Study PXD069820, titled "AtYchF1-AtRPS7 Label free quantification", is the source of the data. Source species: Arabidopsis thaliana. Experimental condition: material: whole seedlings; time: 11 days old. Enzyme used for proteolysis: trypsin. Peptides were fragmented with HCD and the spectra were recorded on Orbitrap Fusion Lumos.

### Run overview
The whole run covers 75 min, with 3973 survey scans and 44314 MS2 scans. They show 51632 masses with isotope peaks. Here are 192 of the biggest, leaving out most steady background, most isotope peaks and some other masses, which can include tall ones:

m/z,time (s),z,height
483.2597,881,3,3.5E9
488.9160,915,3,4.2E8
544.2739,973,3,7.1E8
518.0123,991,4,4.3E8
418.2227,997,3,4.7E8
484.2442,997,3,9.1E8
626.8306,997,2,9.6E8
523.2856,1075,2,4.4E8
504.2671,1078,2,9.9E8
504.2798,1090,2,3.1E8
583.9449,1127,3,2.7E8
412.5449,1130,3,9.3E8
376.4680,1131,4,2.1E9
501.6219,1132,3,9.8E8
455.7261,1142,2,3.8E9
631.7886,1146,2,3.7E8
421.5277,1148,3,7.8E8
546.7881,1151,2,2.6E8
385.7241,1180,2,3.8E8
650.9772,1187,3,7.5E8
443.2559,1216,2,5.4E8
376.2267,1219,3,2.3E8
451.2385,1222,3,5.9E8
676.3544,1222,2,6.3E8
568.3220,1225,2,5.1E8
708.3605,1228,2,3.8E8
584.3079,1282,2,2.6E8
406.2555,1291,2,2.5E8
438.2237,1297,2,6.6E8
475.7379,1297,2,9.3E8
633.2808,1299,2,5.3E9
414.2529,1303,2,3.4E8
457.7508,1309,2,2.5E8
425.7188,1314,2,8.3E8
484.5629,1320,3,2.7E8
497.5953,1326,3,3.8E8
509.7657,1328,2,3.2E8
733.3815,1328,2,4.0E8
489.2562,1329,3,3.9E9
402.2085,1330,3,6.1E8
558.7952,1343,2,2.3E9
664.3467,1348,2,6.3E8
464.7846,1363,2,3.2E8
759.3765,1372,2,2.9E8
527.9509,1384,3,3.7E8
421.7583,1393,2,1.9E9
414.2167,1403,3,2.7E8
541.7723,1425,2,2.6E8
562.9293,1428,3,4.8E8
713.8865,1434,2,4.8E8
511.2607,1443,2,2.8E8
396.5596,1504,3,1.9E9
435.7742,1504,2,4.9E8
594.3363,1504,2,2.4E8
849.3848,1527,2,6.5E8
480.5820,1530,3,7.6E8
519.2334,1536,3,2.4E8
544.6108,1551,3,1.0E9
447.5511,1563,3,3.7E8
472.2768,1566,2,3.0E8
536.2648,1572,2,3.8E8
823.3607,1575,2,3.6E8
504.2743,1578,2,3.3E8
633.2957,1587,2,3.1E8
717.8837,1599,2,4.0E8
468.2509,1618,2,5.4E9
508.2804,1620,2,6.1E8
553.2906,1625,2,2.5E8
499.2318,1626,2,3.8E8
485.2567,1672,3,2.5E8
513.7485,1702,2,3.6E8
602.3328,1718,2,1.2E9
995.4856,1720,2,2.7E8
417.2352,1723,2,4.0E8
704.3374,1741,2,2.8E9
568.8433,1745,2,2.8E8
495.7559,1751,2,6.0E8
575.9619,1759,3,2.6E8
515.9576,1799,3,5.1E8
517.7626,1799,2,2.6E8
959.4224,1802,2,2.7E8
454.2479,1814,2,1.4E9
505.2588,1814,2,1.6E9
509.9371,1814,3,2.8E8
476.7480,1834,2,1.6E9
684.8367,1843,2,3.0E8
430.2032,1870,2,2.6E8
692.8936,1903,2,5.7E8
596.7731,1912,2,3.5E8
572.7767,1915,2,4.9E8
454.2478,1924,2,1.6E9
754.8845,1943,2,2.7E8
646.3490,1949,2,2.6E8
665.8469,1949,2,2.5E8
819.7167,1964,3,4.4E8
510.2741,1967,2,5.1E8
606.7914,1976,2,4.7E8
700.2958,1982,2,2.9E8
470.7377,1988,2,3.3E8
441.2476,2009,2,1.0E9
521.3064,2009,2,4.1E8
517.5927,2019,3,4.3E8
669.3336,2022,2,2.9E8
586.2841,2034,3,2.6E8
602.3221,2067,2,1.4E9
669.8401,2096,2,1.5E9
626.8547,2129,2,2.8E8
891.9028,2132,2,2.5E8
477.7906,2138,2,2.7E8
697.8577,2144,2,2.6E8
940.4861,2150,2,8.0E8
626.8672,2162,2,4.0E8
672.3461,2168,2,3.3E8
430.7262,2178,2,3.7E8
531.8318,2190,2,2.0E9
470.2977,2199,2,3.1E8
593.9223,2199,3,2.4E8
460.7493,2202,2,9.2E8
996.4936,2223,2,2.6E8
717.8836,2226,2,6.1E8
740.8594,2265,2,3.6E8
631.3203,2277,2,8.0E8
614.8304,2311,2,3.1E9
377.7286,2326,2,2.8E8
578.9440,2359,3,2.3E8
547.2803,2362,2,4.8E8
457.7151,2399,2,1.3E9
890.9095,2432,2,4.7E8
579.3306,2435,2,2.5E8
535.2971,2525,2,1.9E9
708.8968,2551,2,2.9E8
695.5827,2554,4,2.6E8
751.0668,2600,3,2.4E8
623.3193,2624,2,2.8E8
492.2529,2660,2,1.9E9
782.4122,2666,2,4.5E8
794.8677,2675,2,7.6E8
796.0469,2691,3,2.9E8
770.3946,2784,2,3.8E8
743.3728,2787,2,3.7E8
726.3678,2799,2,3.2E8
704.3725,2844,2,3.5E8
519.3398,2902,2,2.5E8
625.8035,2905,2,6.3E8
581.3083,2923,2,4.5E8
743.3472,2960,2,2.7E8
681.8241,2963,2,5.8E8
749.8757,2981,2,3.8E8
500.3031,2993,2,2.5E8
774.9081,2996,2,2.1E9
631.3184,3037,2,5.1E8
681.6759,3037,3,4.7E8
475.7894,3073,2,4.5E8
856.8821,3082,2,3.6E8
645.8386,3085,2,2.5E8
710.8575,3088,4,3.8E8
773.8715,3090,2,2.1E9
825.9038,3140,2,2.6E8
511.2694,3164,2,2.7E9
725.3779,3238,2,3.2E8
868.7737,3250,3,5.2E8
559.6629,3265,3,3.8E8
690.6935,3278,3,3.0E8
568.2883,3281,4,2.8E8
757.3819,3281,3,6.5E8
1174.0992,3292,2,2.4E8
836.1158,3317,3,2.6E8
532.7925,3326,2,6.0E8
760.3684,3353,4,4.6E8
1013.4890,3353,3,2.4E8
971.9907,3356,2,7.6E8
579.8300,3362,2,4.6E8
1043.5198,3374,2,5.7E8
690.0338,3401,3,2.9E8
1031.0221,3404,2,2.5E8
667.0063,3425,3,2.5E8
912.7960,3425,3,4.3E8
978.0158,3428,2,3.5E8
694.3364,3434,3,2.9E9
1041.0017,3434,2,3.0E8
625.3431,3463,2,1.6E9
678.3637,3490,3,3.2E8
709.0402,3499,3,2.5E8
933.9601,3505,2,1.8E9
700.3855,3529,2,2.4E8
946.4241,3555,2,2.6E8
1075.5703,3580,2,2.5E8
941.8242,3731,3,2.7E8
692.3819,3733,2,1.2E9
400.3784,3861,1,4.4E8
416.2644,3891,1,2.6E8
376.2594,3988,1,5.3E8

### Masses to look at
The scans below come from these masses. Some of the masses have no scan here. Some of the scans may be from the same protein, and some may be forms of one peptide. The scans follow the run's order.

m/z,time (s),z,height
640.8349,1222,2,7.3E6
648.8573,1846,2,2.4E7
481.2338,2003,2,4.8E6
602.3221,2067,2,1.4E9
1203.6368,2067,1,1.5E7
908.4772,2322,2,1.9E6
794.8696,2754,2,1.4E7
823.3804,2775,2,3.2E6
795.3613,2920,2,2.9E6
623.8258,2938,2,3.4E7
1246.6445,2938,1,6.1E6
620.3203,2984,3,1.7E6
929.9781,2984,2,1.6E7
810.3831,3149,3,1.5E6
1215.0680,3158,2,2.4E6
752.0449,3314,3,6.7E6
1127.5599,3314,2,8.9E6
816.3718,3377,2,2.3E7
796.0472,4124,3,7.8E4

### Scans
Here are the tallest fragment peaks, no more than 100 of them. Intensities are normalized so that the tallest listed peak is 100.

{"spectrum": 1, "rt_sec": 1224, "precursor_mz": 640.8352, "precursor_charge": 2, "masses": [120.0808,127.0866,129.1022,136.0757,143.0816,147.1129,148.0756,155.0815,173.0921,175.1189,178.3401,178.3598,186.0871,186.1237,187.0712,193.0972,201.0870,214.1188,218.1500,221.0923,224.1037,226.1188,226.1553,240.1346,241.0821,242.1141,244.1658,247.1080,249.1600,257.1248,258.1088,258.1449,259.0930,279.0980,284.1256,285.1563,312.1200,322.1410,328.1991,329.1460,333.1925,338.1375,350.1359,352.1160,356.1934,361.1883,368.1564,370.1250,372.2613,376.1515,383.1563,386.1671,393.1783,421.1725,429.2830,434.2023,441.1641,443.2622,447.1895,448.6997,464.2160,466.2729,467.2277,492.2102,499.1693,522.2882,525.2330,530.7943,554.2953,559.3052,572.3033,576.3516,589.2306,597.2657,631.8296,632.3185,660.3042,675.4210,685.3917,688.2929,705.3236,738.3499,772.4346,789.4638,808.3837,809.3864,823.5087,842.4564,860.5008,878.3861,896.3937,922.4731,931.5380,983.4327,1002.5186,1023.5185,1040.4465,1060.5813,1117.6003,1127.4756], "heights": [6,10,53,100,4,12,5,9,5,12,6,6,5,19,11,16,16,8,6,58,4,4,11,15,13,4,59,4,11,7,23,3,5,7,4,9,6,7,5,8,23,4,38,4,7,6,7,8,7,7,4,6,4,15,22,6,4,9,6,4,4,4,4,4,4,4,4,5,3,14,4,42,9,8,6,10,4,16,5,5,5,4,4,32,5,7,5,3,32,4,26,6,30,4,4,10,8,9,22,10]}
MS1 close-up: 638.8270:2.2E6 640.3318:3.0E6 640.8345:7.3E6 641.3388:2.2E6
Candidate: YGEAANVFGKPK
Confidence: 0.99
Identified fragments:
mz,ion
120.08,imm F
129.10,y1-18
136.08,imm Y
143.08,AA internal
147.11,y1
173.09,EA-28 internal
186.09,AN internal
186.12,GK internal
187.07,GE internal
193.10,a2
201.09,EA internal
214.12,NV internal
221.09,b2
226.16,y2-18
244.17,y2
257.12,AAN internal
258.11,GEA internal
285.16,ANV internal
322.14,a3
329.15,GEAA internal
333.19,FGK internal
350.14,b3
356.19,AANV internal
361.19,NVF internal
372.26,y3
386.17,EAAN internal
393.18,a4
421.17,b4
429.28,y4
464.22,a5
466.27,y9^2+
492.21,b5
530.79,y10^2+
559.31,y11^2+
576.35,y5
589.23,b6-17
631.83,precursor-18^2+
632.32,precursor-17^2+
675.42,y6
688.29,b7-17
705.32,b7
772.43,y7-17
789.46,y7
860.50,y8
931.54,y9
1060.58,y10
1117.60,y11

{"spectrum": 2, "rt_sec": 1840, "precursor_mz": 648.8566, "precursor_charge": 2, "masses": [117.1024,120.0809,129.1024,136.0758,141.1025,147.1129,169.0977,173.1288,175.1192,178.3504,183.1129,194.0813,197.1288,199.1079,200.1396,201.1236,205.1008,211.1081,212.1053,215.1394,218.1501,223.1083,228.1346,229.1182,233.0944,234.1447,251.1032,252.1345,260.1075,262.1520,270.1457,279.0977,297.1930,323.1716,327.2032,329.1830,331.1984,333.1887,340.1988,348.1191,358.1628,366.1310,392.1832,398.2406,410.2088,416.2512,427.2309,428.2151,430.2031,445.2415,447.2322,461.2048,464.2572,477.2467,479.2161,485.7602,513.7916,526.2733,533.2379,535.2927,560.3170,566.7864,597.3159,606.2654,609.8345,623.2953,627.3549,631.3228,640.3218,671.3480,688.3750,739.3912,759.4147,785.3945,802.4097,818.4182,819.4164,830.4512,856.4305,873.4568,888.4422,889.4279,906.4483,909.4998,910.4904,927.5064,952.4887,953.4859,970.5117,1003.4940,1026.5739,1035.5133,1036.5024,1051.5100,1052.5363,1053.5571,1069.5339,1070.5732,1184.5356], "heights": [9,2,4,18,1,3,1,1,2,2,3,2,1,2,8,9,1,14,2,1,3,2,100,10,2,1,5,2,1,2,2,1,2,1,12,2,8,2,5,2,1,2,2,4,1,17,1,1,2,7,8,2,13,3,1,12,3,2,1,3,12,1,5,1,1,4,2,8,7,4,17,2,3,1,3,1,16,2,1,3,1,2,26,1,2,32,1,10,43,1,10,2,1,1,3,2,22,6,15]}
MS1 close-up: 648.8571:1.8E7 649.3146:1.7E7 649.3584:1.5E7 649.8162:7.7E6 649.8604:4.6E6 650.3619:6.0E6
Candidate: VQVPAK[+43.0058]WNPSK
Confidence: 0.90
Identified fragments:
mz,ion
129.10,y1-18
141.10,PA-28 internal
147.11,y1
169.10,PA internal
197.13,VP internal
200.14,a2
211.11,b2-17
212.11,NP internal
228.13,b2
234.14,y2
327.20,b3
331.20,y3
340.20,PAK[+43.0058] internal
427.23,y4-18
428.22,y4-17
445.24,y4
477.25,y8-17^2+
485.76,y8^2+
535.29,y9^2+
631.32,y5
640.32,PAK[+43.0058]WN internal
785.39,y6-17
856.43,y7-17
873.46,y7
953.49,y8-17
970.51,y8

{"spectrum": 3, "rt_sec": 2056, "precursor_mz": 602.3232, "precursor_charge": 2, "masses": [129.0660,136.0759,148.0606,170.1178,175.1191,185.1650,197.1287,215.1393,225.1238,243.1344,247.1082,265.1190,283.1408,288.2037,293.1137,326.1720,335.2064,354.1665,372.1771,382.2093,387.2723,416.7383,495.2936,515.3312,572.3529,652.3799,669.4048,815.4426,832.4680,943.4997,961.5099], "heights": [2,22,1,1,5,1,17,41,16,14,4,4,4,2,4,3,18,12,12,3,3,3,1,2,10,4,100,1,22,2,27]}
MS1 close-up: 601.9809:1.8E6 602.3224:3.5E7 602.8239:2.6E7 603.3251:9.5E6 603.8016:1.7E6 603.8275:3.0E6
Candidate: EIEYPGQVLR
Confidence: 0.99
Identified fragments:
mz,ion
136.08,imm Y
175.12,y1
215.14,a2
225.12,b2-18
243.13,b2
265.12,EY-28 internal
283.14,PGQ internal
288.20,y2
293.11,EY internal
335.21,y6^2+
354.17,b3-18
372.18,b3
382.21,PGQV internal
387.27,y3
416.74,y7^2+
495.29,PGQVL internal
515.33,y4
572.35,y5
652.38,y6-17
669.40,y6
815.44,y7-17
832.47,y7
943.50,y8-18
961.51,y8

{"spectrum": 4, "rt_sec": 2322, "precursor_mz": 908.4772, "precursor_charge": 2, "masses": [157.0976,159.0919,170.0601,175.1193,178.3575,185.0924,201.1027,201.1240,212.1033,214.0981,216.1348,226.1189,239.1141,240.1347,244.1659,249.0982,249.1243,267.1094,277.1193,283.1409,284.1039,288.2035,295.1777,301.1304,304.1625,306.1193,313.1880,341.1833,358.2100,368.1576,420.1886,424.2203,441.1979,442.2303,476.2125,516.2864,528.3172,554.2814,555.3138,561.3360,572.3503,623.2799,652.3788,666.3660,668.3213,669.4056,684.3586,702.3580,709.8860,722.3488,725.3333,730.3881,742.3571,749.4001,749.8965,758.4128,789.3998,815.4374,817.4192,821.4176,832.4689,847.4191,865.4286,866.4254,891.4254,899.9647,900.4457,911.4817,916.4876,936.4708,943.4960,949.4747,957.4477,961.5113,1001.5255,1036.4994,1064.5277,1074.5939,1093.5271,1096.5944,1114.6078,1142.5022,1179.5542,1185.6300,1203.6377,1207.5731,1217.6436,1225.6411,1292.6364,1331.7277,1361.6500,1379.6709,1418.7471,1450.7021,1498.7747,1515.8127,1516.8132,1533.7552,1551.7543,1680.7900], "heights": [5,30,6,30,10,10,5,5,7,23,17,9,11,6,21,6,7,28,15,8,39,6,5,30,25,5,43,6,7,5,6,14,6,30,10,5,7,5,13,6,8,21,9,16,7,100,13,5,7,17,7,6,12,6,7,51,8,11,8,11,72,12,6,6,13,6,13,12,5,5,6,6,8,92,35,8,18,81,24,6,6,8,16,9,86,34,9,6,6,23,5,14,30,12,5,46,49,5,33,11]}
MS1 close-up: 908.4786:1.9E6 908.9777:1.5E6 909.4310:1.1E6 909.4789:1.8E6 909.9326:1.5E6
Against scan 3, the neutral mass is about 612.31 Da heavier. Shared peaks include that scan's y1, y2, y5, y6, y7 and y8.
Candidate: WNPSKEIEYPGQVLR
Confidence: 0.99
Identified fragments:
mz,ion
157.10,PS-28 internal
159.09,imm W
175.12,y1
185.09,PS internal
212.10,NP internal
216.13,SK internal
283.14,PGQ internal
284.10,b2-17
288.20,y2
295.18,PSK-18 internal
301.13,b2
313.19,PSK internal
442.23,PSKE internal
555.31,PSKEI internal
572.35,y5
652.38,y6-17
666.37,y11^2+
669.41,y6
684.36,PSKEIE internal
709.89,y12^2+
725.33,b6-17
742.36,b6
749.40,y13-18^2+
749.90,y13-17^2+
758.41,y13^2+
815.44,y14^2+
821.42,b14^2+
832.47,y7
899.96,precursor-17^2+
943.50,y8-18
961.51,y8
1074.59,y9
1185.63,y10-18
1203.64,y10
1331.73,y11
1515.81,y13
1516.81,y13 isotope
Looks chimeric with: HETASIDQFSWGVANR, charge 2, m/z 909.43; its peaks: b2 267.11, b3 368.16, y5 516.29, y7 789.40, y8 936.47, y9 1064.53, y10 1179.55, y11 1292.64, y12 1379.67, y13 1450.70, y14 1551.75, y15 1680.79

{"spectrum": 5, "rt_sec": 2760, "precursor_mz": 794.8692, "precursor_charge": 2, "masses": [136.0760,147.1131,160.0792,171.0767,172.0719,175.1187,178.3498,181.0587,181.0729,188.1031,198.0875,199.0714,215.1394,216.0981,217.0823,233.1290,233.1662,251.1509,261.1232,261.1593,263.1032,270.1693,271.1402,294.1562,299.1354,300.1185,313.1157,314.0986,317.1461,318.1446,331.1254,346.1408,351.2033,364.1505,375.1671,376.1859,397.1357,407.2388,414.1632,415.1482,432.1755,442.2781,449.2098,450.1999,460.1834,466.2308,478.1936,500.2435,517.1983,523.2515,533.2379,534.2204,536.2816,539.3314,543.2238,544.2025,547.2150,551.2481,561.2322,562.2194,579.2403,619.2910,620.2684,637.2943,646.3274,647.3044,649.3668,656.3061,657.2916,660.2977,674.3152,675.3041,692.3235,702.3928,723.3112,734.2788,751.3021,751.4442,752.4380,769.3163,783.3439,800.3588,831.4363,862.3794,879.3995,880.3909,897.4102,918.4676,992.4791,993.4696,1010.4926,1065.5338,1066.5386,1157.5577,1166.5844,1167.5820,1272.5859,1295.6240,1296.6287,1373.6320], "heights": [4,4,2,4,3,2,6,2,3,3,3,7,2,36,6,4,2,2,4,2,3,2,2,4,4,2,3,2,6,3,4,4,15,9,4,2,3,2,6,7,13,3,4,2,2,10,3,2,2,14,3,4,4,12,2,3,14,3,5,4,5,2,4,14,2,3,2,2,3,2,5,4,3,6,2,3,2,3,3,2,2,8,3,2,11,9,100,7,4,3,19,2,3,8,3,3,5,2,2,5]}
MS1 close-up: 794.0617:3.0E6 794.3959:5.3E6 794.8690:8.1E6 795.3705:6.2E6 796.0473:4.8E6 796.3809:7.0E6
Candidate: TNTDFLPYNGDGFK
Confidence: 0.99
Identified fragments:
mz,ion
136.08,imm Y
147.11,y1
172.07,NG internal
188.10,a2
198.09,b2-18
199.07,b2-17
216.10,b2
217.08,TD internal
233.13,PY-28 internal
233.17,FL-28 internal
261.12,PY internal
261.16,FL internal
263.10,DF internal
299.14,b3-18
300.12,b3-17
313.12,NTD-18 internal
317.15,b3
331.13,NTD internal
346.14,TDF-18 internal
351.20,y3
364.15,TDF internal
375.17,PYN internal
376.19,DFL internal
414.16,b4-18
415.15,b4-17
432.18,b4
449.21,y8^2+
466.23,y4
478.19,NTDF internal
523.25,y5
547.22,PYNGD internal
551.25,a5
561.23,b5-18
562.22,b5-17
579.24,b5
619.29,y6-18
620.27,y6-17
637.29,y6
674.32,b6-18
675.30,b6-17
692.32,b6
800.36,y7
879.40,y8-18
880.39,y8-17
897.41,y8
992.48,y9-18
993.47,y9-17
1010.49,y9
1157.56,y10
1272.59,y11
1373.63,y12

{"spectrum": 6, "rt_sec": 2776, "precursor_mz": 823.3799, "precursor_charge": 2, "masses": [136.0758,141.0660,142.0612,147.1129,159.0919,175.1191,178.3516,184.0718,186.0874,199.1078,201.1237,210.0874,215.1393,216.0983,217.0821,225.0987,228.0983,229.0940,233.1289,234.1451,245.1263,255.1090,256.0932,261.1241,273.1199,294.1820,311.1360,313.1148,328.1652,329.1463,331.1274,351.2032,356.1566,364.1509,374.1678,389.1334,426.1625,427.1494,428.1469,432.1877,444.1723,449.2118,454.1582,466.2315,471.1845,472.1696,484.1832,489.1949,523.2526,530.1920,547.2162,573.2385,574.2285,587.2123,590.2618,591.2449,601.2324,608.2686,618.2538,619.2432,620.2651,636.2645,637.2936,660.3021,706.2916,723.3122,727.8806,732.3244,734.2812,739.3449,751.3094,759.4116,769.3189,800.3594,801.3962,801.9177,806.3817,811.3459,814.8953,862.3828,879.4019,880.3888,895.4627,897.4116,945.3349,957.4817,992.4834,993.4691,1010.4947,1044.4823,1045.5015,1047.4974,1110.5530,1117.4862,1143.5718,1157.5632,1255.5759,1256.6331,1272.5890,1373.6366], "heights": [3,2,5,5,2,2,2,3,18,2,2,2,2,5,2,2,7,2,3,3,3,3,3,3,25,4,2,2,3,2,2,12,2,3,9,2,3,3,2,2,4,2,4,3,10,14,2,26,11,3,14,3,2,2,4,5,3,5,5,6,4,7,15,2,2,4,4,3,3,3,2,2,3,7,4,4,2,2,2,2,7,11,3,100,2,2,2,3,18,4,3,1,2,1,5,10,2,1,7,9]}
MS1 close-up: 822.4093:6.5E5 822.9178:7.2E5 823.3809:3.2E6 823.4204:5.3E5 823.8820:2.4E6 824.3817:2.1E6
Compared with scan 5, the neutral mass is about 57.02 Da heavier. Shared peaks include scan 5's y6, y7, y8, y8^2+, y9, y10, y11 and y12. Moved by the same mass: that scan's b2 to 273.12, b3 to 374.17, b4 to 489.19, b5 to 636.26.
Candidate: [+57.0215]-TNTDFLPYNGDGFK
Confidence: 0.65
Could also be: something unlisted (confidence 0.35)
Identified fragments:
mz,ion
136.08,imm Y
147.11,y1
216.10,NT internal
217.08,TD internal
233.13,PY-28 internal
245.13,a2
255.11,b2-18
256.09,b2-17
261.12,PY internal
273.12,b2
294.18,y2
313.11,NTD-18 internal
331.13,NTD internal
351.20,y3
356.16,b3-18
364.15,TDF internal
374.17,b3
432.19,PYNG internal
449.21,y8^2+
466.23,y4
471.18,b4-18
472.17,b4-17
489.19,b4
523.25,y5
547.22,PYNGD internal
608.27,a5
618.25,b5-18
619.24,b5-17
620.27,y6-17
636.26,b5
637.29,y6
732.32,b6-17
800.36,y7
879.40,y8-18
880.39,y8-17
897.41,y8
992.48,y9-18
993.47,y9-17
1010.49,y9
1157.56,y10
1255.58,y11-17
1272.59,y11
1373.64,y12

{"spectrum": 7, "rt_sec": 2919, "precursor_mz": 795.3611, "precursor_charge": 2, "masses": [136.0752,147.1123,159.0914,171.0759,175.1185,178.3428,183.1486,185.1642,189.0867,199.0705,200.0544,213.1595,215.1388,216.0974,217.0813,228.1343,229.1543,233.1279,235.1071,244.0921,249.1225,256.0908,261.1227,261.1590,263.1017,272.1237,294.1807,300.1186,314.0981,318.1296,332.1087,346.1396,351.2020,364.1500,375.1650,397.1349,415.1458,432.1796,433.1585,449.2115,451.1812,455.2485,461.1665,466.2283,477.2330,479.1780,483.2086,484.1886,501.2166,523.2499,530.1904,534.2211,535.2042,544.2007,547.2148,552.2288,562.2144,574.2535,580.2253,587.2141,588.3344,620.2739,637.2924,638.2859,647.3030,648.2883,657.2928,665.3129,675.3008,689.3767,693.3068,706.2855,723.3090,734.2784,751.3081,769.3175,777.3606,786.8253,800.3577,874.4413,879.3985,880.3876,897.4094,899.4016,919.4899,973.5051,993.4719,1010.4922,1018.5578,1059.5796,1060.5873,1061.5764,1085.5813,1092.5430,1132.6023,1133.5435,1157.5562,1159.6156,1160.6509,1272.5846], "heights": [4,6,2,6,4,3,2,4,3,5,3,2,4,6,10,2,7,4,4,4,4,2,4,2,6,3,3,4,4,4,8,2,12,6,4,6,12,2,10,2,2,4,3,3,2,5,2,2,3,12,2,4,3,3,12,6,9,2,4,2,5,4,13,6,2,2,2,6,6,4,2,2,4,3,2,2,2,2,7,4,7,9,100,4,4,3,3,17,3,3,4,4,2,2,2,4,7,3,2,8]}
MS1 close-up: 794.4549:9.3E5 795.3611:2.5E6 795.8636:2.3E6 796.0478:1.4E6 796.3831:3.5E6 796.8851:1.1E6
Against scan 5, this peptide measures about 0.98 Da heavier. The peaks in common include that scan's y5, y6, y7, y8, y8^2+, y9, y10 and y11. Moved by the same mass: scan 5's b2 to 217.08, b3 to 318.13, b4 to 433.16, b5 to 580.23, b6 to 693.31.
Candidate: TN[+0.9840]TDFLPYNGDGFK
Confidence: 0.95
Identified fragments:
mz,ion
136.08,imm Y
147.11,y1
189.09,a2
199.07,b2-18
200.05,b2-17
217.08,b2
233.13,PY-28 internal
235.11,DF-28 internal
261.12,PY internal
261.16,FL internal
263.10,DF internal
294.18,y2
300.12,b3-18
314.10,N[+0.9840]TD-18 internal
318.13,b3
332.11,N[+0.9840]TD internal
346.14,TDF-18 internal
351.20,y3
364.15,TDF internal
375.17,PYN internal
415.15,b4-18
433.16,b4
449.21,y8^2+
466.23,y4
477.23,TDFL internal
479.18,N[+0.9840]TDF internal
523.25,y5
547.21,PYNGD internal
552.23,a5
562.21,b5-18
580.23,b5
637.29,y6
665.31,a6
675.30,b6-18
693.31,b6
800.36,y7
879.40,y8-18
880.39,y8-17
897.41,y8
993.47,y9-17
1010.49,y9
1157.56,y10
1272.58,y11

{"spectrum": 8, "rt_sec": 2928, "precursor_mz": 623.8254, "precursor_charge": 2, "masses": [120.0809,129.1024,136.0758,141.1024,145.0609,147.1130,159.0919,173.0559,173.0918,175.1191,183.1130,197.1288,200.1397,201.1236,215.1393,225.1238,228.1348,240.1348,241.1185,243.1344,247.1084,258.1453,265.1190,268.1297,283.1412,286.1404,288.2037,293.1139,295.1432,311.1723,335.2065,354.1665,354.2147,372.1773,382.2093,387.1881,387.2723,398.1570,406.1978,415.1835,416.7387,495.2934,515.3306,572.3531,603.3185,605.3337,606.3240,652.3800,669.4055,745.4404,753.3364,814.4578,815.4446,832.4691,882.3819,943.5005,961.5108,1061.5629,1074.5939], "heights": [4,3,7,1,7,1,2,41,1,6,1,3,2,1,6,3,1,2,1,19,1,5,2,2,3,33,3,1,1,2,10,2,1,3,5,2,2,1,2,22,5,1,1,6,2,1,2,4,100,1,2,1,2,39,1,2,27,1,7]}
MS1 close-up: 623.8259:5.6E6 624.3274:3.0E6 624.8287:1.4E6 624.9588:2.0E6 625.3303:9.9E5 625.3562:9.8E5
Against scan 3, this peptide measures about 43.00 Da heavier. The peaks in common include that scan's y3, y4, y5, y6, y6^2+, y7, y7^2+ and y8. Shifted by that mass: that scan's b2 to 286.14, b3 to 415.18.
Candidate: [+43.0058]-EIEYPGQVLR
Confidence: 0.90
Identified fragments:
mz,ion
136.08,imm Y
145.06,a1
173.06,b1
175.12,y1
200.14,QV-28 internal
215.14,IE-28 internal
225.12,IE-18 internal
228.13,QV internal
243.13,IE internal
258.15,a2
265.12,EY-28 internal
268.13,b2-18
283.14,PGQ internal
286.14,b2
288.20,y2
293.11,EY internal
335.21,y6^2+
382.21,PGQV internal
387.19,a3
387.27,y3
406.20,IEY internal
415.18,b3
416.74,y7^2+
495.29,PGQVL internal
515.33,y4
572.35,y5
652.38,y6-17
669.41,y6
815.44,y7-17
832.47,y7
943.50,y8-18
961.51,y8
1074.59,y9

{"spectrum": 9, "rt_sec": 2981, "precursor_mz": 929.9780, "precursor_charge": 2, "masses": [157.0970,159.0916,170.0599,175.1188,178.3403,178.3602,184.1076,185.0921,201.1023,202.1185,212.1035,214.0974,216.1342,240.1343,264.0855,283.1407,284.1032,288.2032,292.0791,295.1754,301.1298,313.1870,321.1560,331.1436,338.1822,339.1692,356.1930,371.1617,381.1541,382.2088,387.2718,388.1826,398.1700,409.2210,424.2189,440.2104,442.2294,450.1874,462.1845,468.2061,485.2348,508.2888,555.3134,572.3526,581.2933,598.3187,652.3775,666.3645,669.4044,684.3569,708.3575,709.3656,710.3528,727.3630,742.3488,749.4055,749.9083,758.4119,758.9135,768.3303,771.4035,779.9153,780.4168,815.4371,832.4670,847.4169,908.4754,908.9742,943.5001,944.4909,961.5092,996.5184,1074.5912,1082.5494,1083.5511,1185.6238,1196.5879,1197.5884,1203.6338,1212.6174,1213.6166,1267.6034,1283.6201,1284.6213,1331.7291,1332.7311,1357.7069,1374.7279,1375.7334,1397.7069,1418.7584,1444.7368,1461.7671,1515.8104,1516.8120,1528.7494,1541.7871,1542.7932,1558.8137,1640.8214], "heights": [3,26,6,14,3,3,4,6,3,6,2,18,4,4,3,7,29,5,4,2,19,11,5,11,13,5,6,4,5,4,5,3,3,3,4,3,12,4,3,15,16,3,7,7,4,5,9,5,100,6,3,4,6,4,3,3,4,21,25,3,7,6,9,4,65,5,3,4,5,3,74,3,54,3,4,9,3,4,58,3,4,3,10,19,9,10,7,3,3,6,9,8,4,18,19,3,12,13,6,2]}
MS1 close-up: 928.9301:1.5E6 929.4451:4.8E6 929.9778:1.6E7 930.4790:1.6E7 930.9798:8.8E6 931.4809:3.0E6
Compared with scan 4, the neutral mass is about 43.00 Da heavier. Recurring here: that scan's y1, y2, y5, y6, y7, y8, y9 and y10. Moved by the same mass, divided by the ion's charge: that scan's y11 to 1374.73, y13 to 1558.81, y13^2+ to 779.92.
Candidate: WNPSK[+43.0058]EIEYPGQVLR
Confidence: 0.90
Identified fragments:
mz,ion
157.10,PS-28 internal
159.09,imm W
175.12,y1
184.11,NP-28 internal
185.09,PS internal
212.10,NP internal
283.14,PGQ internal
284.10,b2-17
288.20,y2
301.13,b2
338.18,PSK[+43.0058]-18 internal
356.19,PSK[+43.0058] internal
381.15,b3-17
382.21,PGQV internal
387.27,y3
388.18,SK[+43.0058]E internal
485.23,PSK[+43.0058]E internal
572.35,y5
598.32,PSK[+43.0058]EI internal
652.38,y6-17
669.40,y6
727.36,PSK[+43.0058]EIE internal
768.33,b6-17
771.40,y13-17^2+
779.92,y13^2+
780.42,y13^2+ isotope
815.44,y7-17
832.47,y7
943.50,y8-18
944.49,y8-17
961.51,y8
1074.59,y9
1185.62,y10-18
1203.63,y10
1357.71,y11-17
1374.73,y11
1375.73,y11 isotope
1444.74,y12-17
1461.77,y12
1541.79,y13-17
1542.79,y13-17 isotope
1558.81,y13

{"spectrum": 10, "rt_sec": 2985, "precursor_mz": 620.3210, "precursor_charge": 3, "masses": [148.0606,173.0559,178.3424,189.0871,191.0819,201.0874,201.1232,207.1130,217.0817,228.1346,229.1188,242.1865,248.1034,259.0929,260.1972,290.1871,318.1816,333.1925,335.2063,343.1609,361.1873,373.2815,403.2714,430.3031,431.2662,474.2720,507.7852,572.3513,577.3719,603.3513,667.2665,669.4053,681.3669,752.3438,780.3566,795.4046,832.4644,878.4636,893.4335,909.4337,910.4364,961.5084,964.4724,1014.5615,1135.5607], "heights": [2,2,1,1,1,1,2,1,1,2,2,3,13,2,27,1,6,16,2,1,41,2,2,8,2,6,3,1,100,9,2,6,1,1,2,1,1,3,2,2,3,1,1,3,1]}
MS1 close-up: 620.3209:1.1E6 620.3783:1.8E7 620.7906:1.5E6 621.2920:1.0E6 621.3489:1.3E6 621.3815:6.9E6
Candidate: [+43.0058]-WNPSKEIEYPGQVLR
Confidence: 0.40
Could also be: something unlisted (confidence 0.60)
Identified fragments:
mz,ion
335.21,y6^2+
572.35,y5
669.41,y6
832.46,y7
961.51,y8

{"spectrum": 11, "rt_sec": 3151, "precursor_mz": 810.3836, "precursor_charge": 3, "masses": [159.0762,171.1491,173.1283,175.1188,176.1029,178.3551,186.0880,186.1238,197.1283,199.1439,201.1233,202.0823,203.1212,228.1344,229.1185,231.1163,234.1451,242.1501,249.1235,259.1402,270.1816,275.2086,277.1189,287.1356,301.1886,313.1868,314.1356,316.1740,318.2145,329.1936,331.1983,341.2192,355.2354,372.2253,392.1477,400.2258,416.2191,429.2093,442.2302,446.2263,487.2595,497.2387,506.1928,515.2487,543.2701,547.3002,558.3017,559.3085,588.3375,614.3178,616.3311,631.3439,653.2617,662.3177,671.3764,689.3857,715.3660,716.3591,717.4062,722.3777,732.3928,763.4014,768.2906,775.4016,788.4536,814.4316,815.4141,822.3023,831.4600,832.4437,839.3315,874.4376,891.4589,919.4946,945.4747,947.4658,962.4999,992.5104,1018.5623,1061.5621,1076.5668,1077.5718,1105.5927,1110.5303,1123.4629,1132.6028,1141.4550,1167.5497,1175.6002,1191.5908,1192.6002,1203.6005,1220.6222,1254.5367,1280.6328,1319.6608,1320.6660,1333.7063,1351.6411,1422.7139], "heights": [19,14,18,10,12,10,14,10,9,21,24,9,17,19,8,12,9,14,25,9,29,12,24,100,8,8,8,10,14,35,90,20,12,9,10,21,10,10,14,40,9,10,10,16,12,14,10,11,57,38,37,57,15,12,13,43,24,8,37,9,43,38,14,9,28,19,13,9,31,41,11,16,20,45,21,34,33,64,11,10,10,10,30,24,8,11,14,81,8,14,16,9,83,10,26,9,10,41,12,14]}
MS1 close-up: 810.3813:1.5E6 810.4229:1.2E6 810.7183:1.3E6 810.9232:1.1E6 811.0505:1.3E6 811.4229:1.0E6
Candidate: FEDNFDATSNLNVMVTPTDK[+43.0058]K
Confidence: 0.90
Identified fragments:
mz,ion
249.12,a2
259.14,y4-17^2+
277.12,b2
301.19,y2-17
314.14,PTD internal
316.17,y5^2+
318.21,y2
392.15,b3
416.22,y3-17
429.21,SNLN internal
506.19,b4
614.32,y5-17
631.34,y5
653.26,b5
715.37,y6-17
732.39,y6
768.29,b6
814.43,y7-17
822.30,b7-17
831.46,y7
839.33,b7
945.47,y8-17
962.50,y8
1061.56,y9
1141.46,b10
1175.60,y10
1254.54,b11

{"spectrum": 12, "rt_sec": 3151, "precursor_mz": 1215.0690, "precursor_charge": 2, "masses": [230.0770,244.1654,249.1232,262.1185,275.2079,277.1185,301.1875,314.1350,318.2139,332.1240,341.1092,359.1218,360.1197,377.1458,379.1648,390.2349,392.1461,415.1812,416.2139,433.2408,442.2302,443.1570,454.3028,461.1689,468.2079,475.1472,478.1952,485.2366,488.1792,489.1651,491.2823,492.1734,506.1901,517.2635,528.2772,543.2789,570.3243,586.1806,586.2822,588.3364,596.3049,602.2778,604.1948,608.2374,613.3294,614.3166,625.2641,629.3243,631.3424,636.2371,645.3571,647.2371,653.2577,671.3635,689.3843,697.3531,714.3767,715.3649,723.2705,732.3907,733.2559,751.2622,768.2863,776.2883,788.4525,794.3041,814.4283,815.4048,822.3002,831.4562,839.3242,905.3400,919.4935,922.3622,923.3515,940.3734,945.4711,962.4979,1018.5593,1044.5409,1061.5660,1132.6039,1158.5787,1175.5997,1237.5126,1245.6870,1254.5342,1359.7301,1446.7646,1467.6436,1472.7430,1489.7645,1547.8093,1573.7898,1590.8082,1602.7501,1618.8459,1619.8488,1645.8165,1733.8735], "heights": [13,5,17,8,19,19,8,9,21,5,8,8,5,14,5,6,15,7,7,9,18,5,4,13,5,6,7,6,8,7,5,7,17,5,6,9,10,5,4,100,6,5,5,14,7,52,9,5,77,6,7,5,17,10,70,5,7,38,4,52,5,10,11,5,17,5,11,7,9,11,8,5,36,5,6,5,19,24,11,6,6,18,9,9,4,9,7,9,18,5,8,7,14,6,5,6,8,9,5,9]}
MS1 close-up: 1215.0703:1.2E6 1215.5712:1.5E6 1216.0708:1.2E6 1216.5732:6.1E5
Same neutral mass as scan 11, in a different charge state and at about the same time. Shared peaks include that scan's b11, y2, y5, y6, y7, y8, y9 and y10.
Candidate: FEDNFDATSNLNVMVTPTDK[+43.0058]K
Confidence: 0.85
Could also be: something unlisted (confidence 0.15)
Identified fragments:
mz,ion
230.08,DN internal
249.12,a2
262.12,NF internal
277.12,b2
301.19,y2-17
314.14,PTD internal
318.21,y2
341.11,EDN-18 internal
359.12,EDN internal
377.15,DNF internal
392.15,b3
415.18,TPTD internal
416.21,y3-17
433.24,y3
478.20,a4
485.24,PTDK[+43.0058] internal
488.18,b4-18
489.17,b4-17
492.17,DNFD internal
506.19,b4
517.26,y4-17
613.33,y5-18
614.32,y5-17
625.26,a5
631.34,y5
636.24,b5-17
653.26,b5
714.38,y6-18
715.36,y6-17
732.39,y6
751.26,b6-17
768.29,b6
814.43,y7-17
822.30,b7-17
831.46,y7
839.32,b7
922.36,b8-18
923.35,b8-17
940.37,b8
945.47,y8-17
962.50,y8
1044.54,y9-17
1061.57,y9
1158.58,y10-17
1175.60,y10
1237.51,b11-17
1254.53,b11
1467.64,b13
1472.74,y13-17
1489.76,y13
1573.79,y14-17
1590.81,y14

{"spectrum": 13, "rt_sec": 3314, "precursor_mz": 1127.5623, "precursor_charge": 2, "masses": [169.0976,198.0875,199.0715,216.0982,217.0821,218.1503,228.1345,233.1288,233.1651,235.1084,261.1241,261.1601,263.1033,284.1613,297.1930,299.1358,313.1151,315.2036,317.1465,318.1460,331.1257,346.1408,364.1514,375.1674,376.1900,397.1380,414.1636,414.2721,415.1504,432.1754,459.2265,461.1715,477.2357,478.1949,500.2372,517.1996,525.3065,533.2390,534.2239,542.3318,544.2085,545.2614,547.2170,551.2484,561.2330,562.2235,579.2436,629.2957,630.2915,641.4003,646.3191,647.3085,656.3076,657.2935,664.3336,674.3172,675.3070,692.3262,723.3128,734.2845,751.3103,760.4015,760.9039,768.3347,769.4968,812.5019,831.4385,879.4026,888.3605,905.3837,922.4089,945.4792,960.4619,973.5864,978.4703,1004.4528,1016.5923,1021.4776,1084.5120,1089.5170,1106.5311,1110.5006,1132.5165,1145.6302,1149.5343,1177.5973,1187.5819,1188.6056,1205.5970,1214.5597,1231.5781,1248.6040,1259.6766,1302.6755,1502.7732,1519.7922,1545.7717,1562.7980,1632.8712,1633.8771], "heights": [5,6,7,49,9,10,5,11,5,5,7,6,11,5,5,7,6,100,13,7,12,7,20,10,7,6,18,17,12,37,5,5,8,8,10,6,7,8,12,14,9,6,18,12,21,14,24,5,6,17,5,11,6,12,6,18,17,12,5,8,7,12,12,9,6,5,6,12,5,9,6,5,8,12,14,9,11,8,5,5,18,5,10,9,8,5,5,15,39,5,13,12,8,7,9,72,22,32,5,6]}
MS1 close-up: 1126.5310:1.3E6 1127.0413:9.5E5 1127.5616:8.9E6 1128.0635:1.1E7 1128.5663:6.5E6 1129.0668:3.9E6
Against scan 5, this peptide measures about 665.39 Da heavier. The peaks in common include scan 5's b2, b3, b4, b5 and b6. Shifted by that mass: scan 5's y1 to 812.50 (y7 here), y3 to 1016.59 (y9 here), y6 to 1302.68 (y12 here), y8 to 1562.80 (y14 here).
Candidate: TNTDFLPYNGDGFK[+43.0058]VQVPAK
Confidence: 0.85
Could also be: something unlisted (confidence 0.15)
Identified fragments:
mz,ion
169.10,PA internal
198.09,b2-18
199.07,b2-17
216.10,b2
217.08,TD internal
218.15,y2
228.13,VQ internal
233.13,PY-28 internal
233.17,FL-28 internal
235.11,DF-28 internal
261.12,PY internal
261.16,FL internal
263.10,DF internal
297.19,y3-18
299.14,b3-18
313.12,NTD-18 internal
315.20,y3
317.15,b3
331.13,NTD internal
346.14,TDF-18 internal
364.15,TDF internal
375.17,PYN internal
376.19,DFL internal
414.16,b4-18
414.27,y4
415.15,b4-17
432.18,b4
477.24,TDFL internal
478.19,NTDF internal
525.31,y5-17
542.33,y5
547.22,PYNGD internal
551.25,a5
561.23,b5-18
579.24,b5
641.40,y6
664.33,a6
674.32,b6-18
675.31,b6-17
692.33,b6
812.50,y7
1016.59,y9
1302.68,y12
1545.77,y14-17
1562.80,y14

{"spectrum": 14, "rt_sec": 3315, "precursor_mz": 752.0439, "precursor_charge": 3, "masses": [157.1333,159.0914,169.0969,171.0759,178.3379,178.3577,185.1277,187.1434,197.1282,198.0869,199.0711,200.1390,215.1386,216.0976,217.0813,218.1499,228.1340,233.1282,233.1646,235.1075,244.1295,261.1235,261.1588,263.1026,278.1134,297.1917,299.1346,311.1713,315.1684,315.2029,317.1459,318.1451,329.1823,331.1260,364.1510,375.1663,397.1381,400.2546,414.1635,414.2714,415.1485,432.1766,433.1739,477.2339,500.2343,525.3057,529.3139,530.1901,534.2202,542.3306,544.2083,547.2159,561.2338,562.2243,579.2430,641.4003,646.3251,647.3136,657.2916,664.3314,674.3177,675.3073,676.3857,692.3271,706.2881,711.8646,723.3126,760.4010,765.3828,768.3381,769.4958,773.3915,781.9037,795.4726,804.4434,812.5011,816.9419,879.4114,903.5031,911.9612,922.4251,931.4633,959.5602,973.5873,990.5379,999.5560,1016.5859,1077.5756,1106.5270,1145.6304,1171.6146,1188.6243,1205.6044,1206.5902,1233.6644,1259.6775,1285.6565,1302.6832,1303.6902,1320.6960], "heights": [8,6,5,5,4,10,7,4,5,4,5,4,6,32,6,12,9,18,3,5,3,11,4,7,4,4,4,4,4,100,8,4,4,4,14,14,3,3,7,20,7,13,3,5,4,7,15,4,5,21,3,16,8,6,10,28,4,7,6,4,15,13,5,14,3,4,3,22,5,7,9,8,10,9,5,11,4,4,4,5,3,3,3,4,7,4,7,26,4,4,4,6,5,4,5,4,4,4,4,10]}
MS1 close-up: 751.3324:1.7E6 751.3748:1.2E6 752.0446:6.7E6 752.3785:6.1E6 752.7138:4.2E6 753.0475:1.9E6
The same neutral mass as scan 13, at another charge and at about the same time. The peaks in common include scan 13's y2, y3, y4, y5, y6, y7, y9 and y12.
Candidate: TNTDFLPYNGDGFK[+43.0058]VQVPAK
Confidence: 0.90
Identified fragments:
mz,ion
169.10,PA internal
197.13,VP internal
198.09,b2-18
199.07,b2-17
200.14,y2-18
216.10,b2
217.08,TD internal
218.15,y2
228.13,VQ internal
233.13,PY-28 internal
233.16,FL-28 internal
235.11,DF-28 internal
261.12,PY internal
261.16,FL internal
263.10,DF internal
278.11,YN internal
297.19,y3-18
299.13,b3-18
315.20,y3
317.15,b3
331.13,NTD internal
364.15,TDF internal
375.17,PYN internal
414.16,b4-18
414.27,y4
415.15,b4-17
432.18,b4
477.23,TDFL internal
525.31,y5-17
542.33,y5
547.22,PYNGD internal
561.23,b5-18
579.24,b5
641.40,y6
664.33,a6
674.32,b6-18
675.31,b6-17
692.33,b6
773.39,y14-17^2+
781.90,y14^2+
795.47,y7-17
812.50,y7
959.56,y8
999.56,y9-17
1016.59,y9
1171.61,y11-17
1188.62,y11
1285.66,y12-17
1302.68,y12
1303.69,y12 isotope

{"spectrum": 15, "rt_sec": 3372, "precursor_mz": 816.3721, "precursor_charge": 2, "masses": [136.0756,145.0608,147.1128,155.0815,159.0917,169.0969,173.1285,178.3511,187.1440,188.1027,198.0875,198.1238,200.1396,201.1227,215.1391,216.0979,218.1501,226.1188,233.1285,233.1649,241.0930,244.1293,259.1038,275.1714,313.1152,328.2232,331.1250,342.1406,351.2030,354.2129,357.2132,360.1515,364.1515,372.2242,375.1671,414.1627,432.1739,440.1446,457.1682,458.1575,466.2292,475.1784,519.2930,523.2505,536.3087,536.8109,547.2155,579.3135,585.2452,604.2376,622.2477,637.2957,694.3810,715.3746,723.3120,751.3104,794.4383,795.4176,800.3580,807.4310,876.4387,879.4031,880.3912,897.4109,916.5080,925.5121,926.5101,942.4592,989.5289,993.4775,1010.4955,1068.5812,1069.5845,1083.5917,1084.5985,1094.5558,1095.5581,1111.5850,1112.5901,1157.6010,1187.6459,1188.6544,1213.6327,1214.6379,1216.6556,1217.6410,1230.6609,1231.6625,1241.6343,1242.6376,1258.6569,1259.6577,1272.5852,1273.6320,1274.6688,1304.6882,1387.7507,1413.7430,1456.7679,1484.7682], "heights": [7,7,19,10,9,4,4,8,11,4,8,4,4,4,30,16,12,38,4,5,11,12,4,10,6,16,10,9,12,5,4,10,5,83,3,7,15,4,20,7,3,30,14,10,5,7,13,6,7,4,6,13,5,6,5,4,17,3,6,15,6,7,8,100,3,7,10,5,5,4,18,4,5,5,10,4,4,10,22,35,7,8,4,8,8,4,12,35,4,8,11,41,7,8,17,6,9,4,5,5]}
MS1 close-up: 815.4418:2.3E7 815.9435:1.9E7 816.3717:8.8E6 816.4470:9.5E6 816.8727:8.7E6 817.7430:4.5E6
Relative to scan 5, this peptide measures about 43.01 Da heavier. Recurring here: scan 5's y3, y4, y5, y6, y7, y8, y9 and y11. Moved by the same mass: scan 5's b2 to 259.10, b3 to 360.15, b4 to 475.18, b5 to 622.25.
Candidate: [+43.0058]-TNTDFLPYNGDGFK
Confidence: 0.90
Identified fragments:
mz,ion
136.08,imm Y
145.06,b1
147.11,y1
241.09,b2-18
259.10,b2
313.12,NTD-18 internal
331.13,NTD internal
342.14,b3-18
351.20,y3
360.15,b3
364.15,TDF internal
375.17,PYN internal
457.17,b4-18
466.23,y4
475.18,b4
523.25,y5
547.22,PYNGD internal
604.24,b5-18
622.25,b5
637.30,y6
800.36,y7
879.40,y8-18
880.39,y8-17
897.41,y8
993.48,y9-17
1010.50,y9
1272.59,y11

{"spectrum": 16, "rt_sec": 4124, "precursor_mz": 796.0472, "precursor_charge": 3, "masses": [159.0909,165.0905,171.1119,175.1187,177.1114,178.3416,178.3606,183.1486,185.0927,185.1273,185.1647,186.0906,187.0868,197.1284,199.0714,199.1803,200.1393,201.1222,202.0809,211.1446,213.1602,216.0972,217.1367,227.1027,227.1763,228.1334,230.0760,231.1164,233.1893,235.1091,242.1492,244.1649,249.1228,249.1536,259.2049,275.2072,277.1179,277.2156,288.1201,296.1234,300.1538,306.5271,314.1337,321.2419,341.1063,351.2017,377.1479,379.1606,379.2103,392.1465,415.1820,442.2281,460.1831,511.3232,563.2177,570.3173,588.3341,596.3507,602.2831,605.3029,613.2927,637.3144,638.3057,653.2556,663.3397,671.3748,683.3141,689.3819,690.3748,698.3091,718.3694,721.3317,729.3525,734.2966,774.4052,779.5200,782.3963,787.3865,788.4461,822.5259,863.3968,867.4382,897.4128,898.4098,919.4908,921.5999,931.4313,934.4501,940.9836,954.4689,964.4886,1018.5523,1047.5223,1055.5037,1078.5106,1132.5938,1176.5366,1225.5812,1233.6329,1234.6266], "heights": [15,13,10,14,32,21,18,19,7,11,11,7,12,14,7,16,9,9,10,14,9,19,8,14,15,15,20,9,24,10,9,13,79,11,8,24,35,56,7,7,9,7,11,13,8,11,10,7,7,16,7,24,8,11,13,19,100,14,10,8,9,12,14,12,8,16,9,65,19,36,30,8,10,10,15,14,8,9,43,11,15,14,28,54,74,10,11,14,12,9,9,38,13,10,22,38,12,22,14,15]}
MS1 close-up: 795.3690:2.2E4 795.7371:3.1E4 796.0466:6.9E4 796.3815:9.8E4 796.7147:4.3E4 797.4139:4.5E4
Compared with scan 12, the neutral mass is about 43.00 Da lighter. The peaks in common include that scan's b2, b3 and b5. Moved by the same mass: that scan's y2 to 275.21, y5 to 588.33, y6 to 689.38, y7 to 788.45, y8 to 919.49.
Candidate: FEDNFDATSNLNVMVTPTDKK
Confidence: 0.99
Identified fragments:
mz,ion
249.12,a2
275.21,y2
277.12,b2
288.12,DAT internal
296.12,PTD-18 internal
300.15,TPT internal
314.13,PTD internal
377.15,DNF internal
392.15,b3
415.18,TPTD internal
442.23,PTDK internal
570.32,y5-18
588.33,y5
653.26,b5
671.37,y6-18
689.38,y6
774.41,y14^2+
788.45,y7
867.44,y16^2+
919.49,y8
940.98,y17^2+
1018.55,y9
1055.50,y19^2+
1132.59,y10

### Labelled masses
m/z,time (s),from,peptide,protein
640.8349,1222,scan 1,YGEAANVFGKPK,PSBP1
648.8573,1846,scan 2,VQVPAK[+43.0058]WNPSK,PSBP1
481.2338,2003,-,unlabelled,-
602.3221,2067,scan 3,EIEYPGQVLR,PSBP1
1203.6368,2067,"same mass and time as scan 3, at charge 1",EIEYPGQVLR,PSBP1
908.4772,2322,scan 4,WNPSKEIEYPGQVLR,PSBP1
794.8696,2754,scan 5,TNTDFLPYNGDGFK,PSBP1
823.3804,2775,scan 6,[+57.0215]-TNTDFLPYNGDGFK (uncertain),"PSBP1, if the peptide is right"
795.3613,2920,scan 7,TN[+0.9840]TDFLPYNGDGFK,PSBP1
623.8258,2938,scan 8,[+43.0058]-EIEYPGQVLR,PSBP1
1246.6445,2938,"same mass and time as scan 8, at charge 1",[+43.0058]-EIEYPGQVLR,PSBP1
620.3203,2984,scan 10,[+43.0058]-WNPSKEIEYPGQVLR (only a guess),"PSBP1, if the peptide is right"
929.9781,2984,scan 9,WNPSK[+43.0058]EIEYPGQVLR,PSBP1
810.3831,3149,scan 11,FEDNFDATSNLNVMVTPTDK[+43.0058]K,PSBP1
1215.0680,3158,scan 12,FEDNFDATSNLNVMVTPTDK[+43.0058]K,PSBP1
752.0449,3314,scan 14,TNTDFLPYNGDGFK[+43.0058]VQVPAK,PSBP1
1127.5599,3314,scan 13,TNTDFLPYNGDGFK[+43.0058]VQVPAK,PSBP1
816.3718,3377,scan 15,[+43.0058]-TNTDFLPYNGDGFK,PSBP1
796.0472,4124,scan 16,FEDNFDATSNLNVMVTPTDKK,PSBP1

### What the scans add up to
- Scans 1, 2, 3, 4, 5, 7, 8, 9, 11, 12, 13, 14, 15 and 16: 7 peptides of Oxygen-evolving enhancer protein 2-1, chloroplastic (PSBP1, Q42029). These scans cover residues 79-146 of its 263 residues. Scans 6 and 10 may belong here too.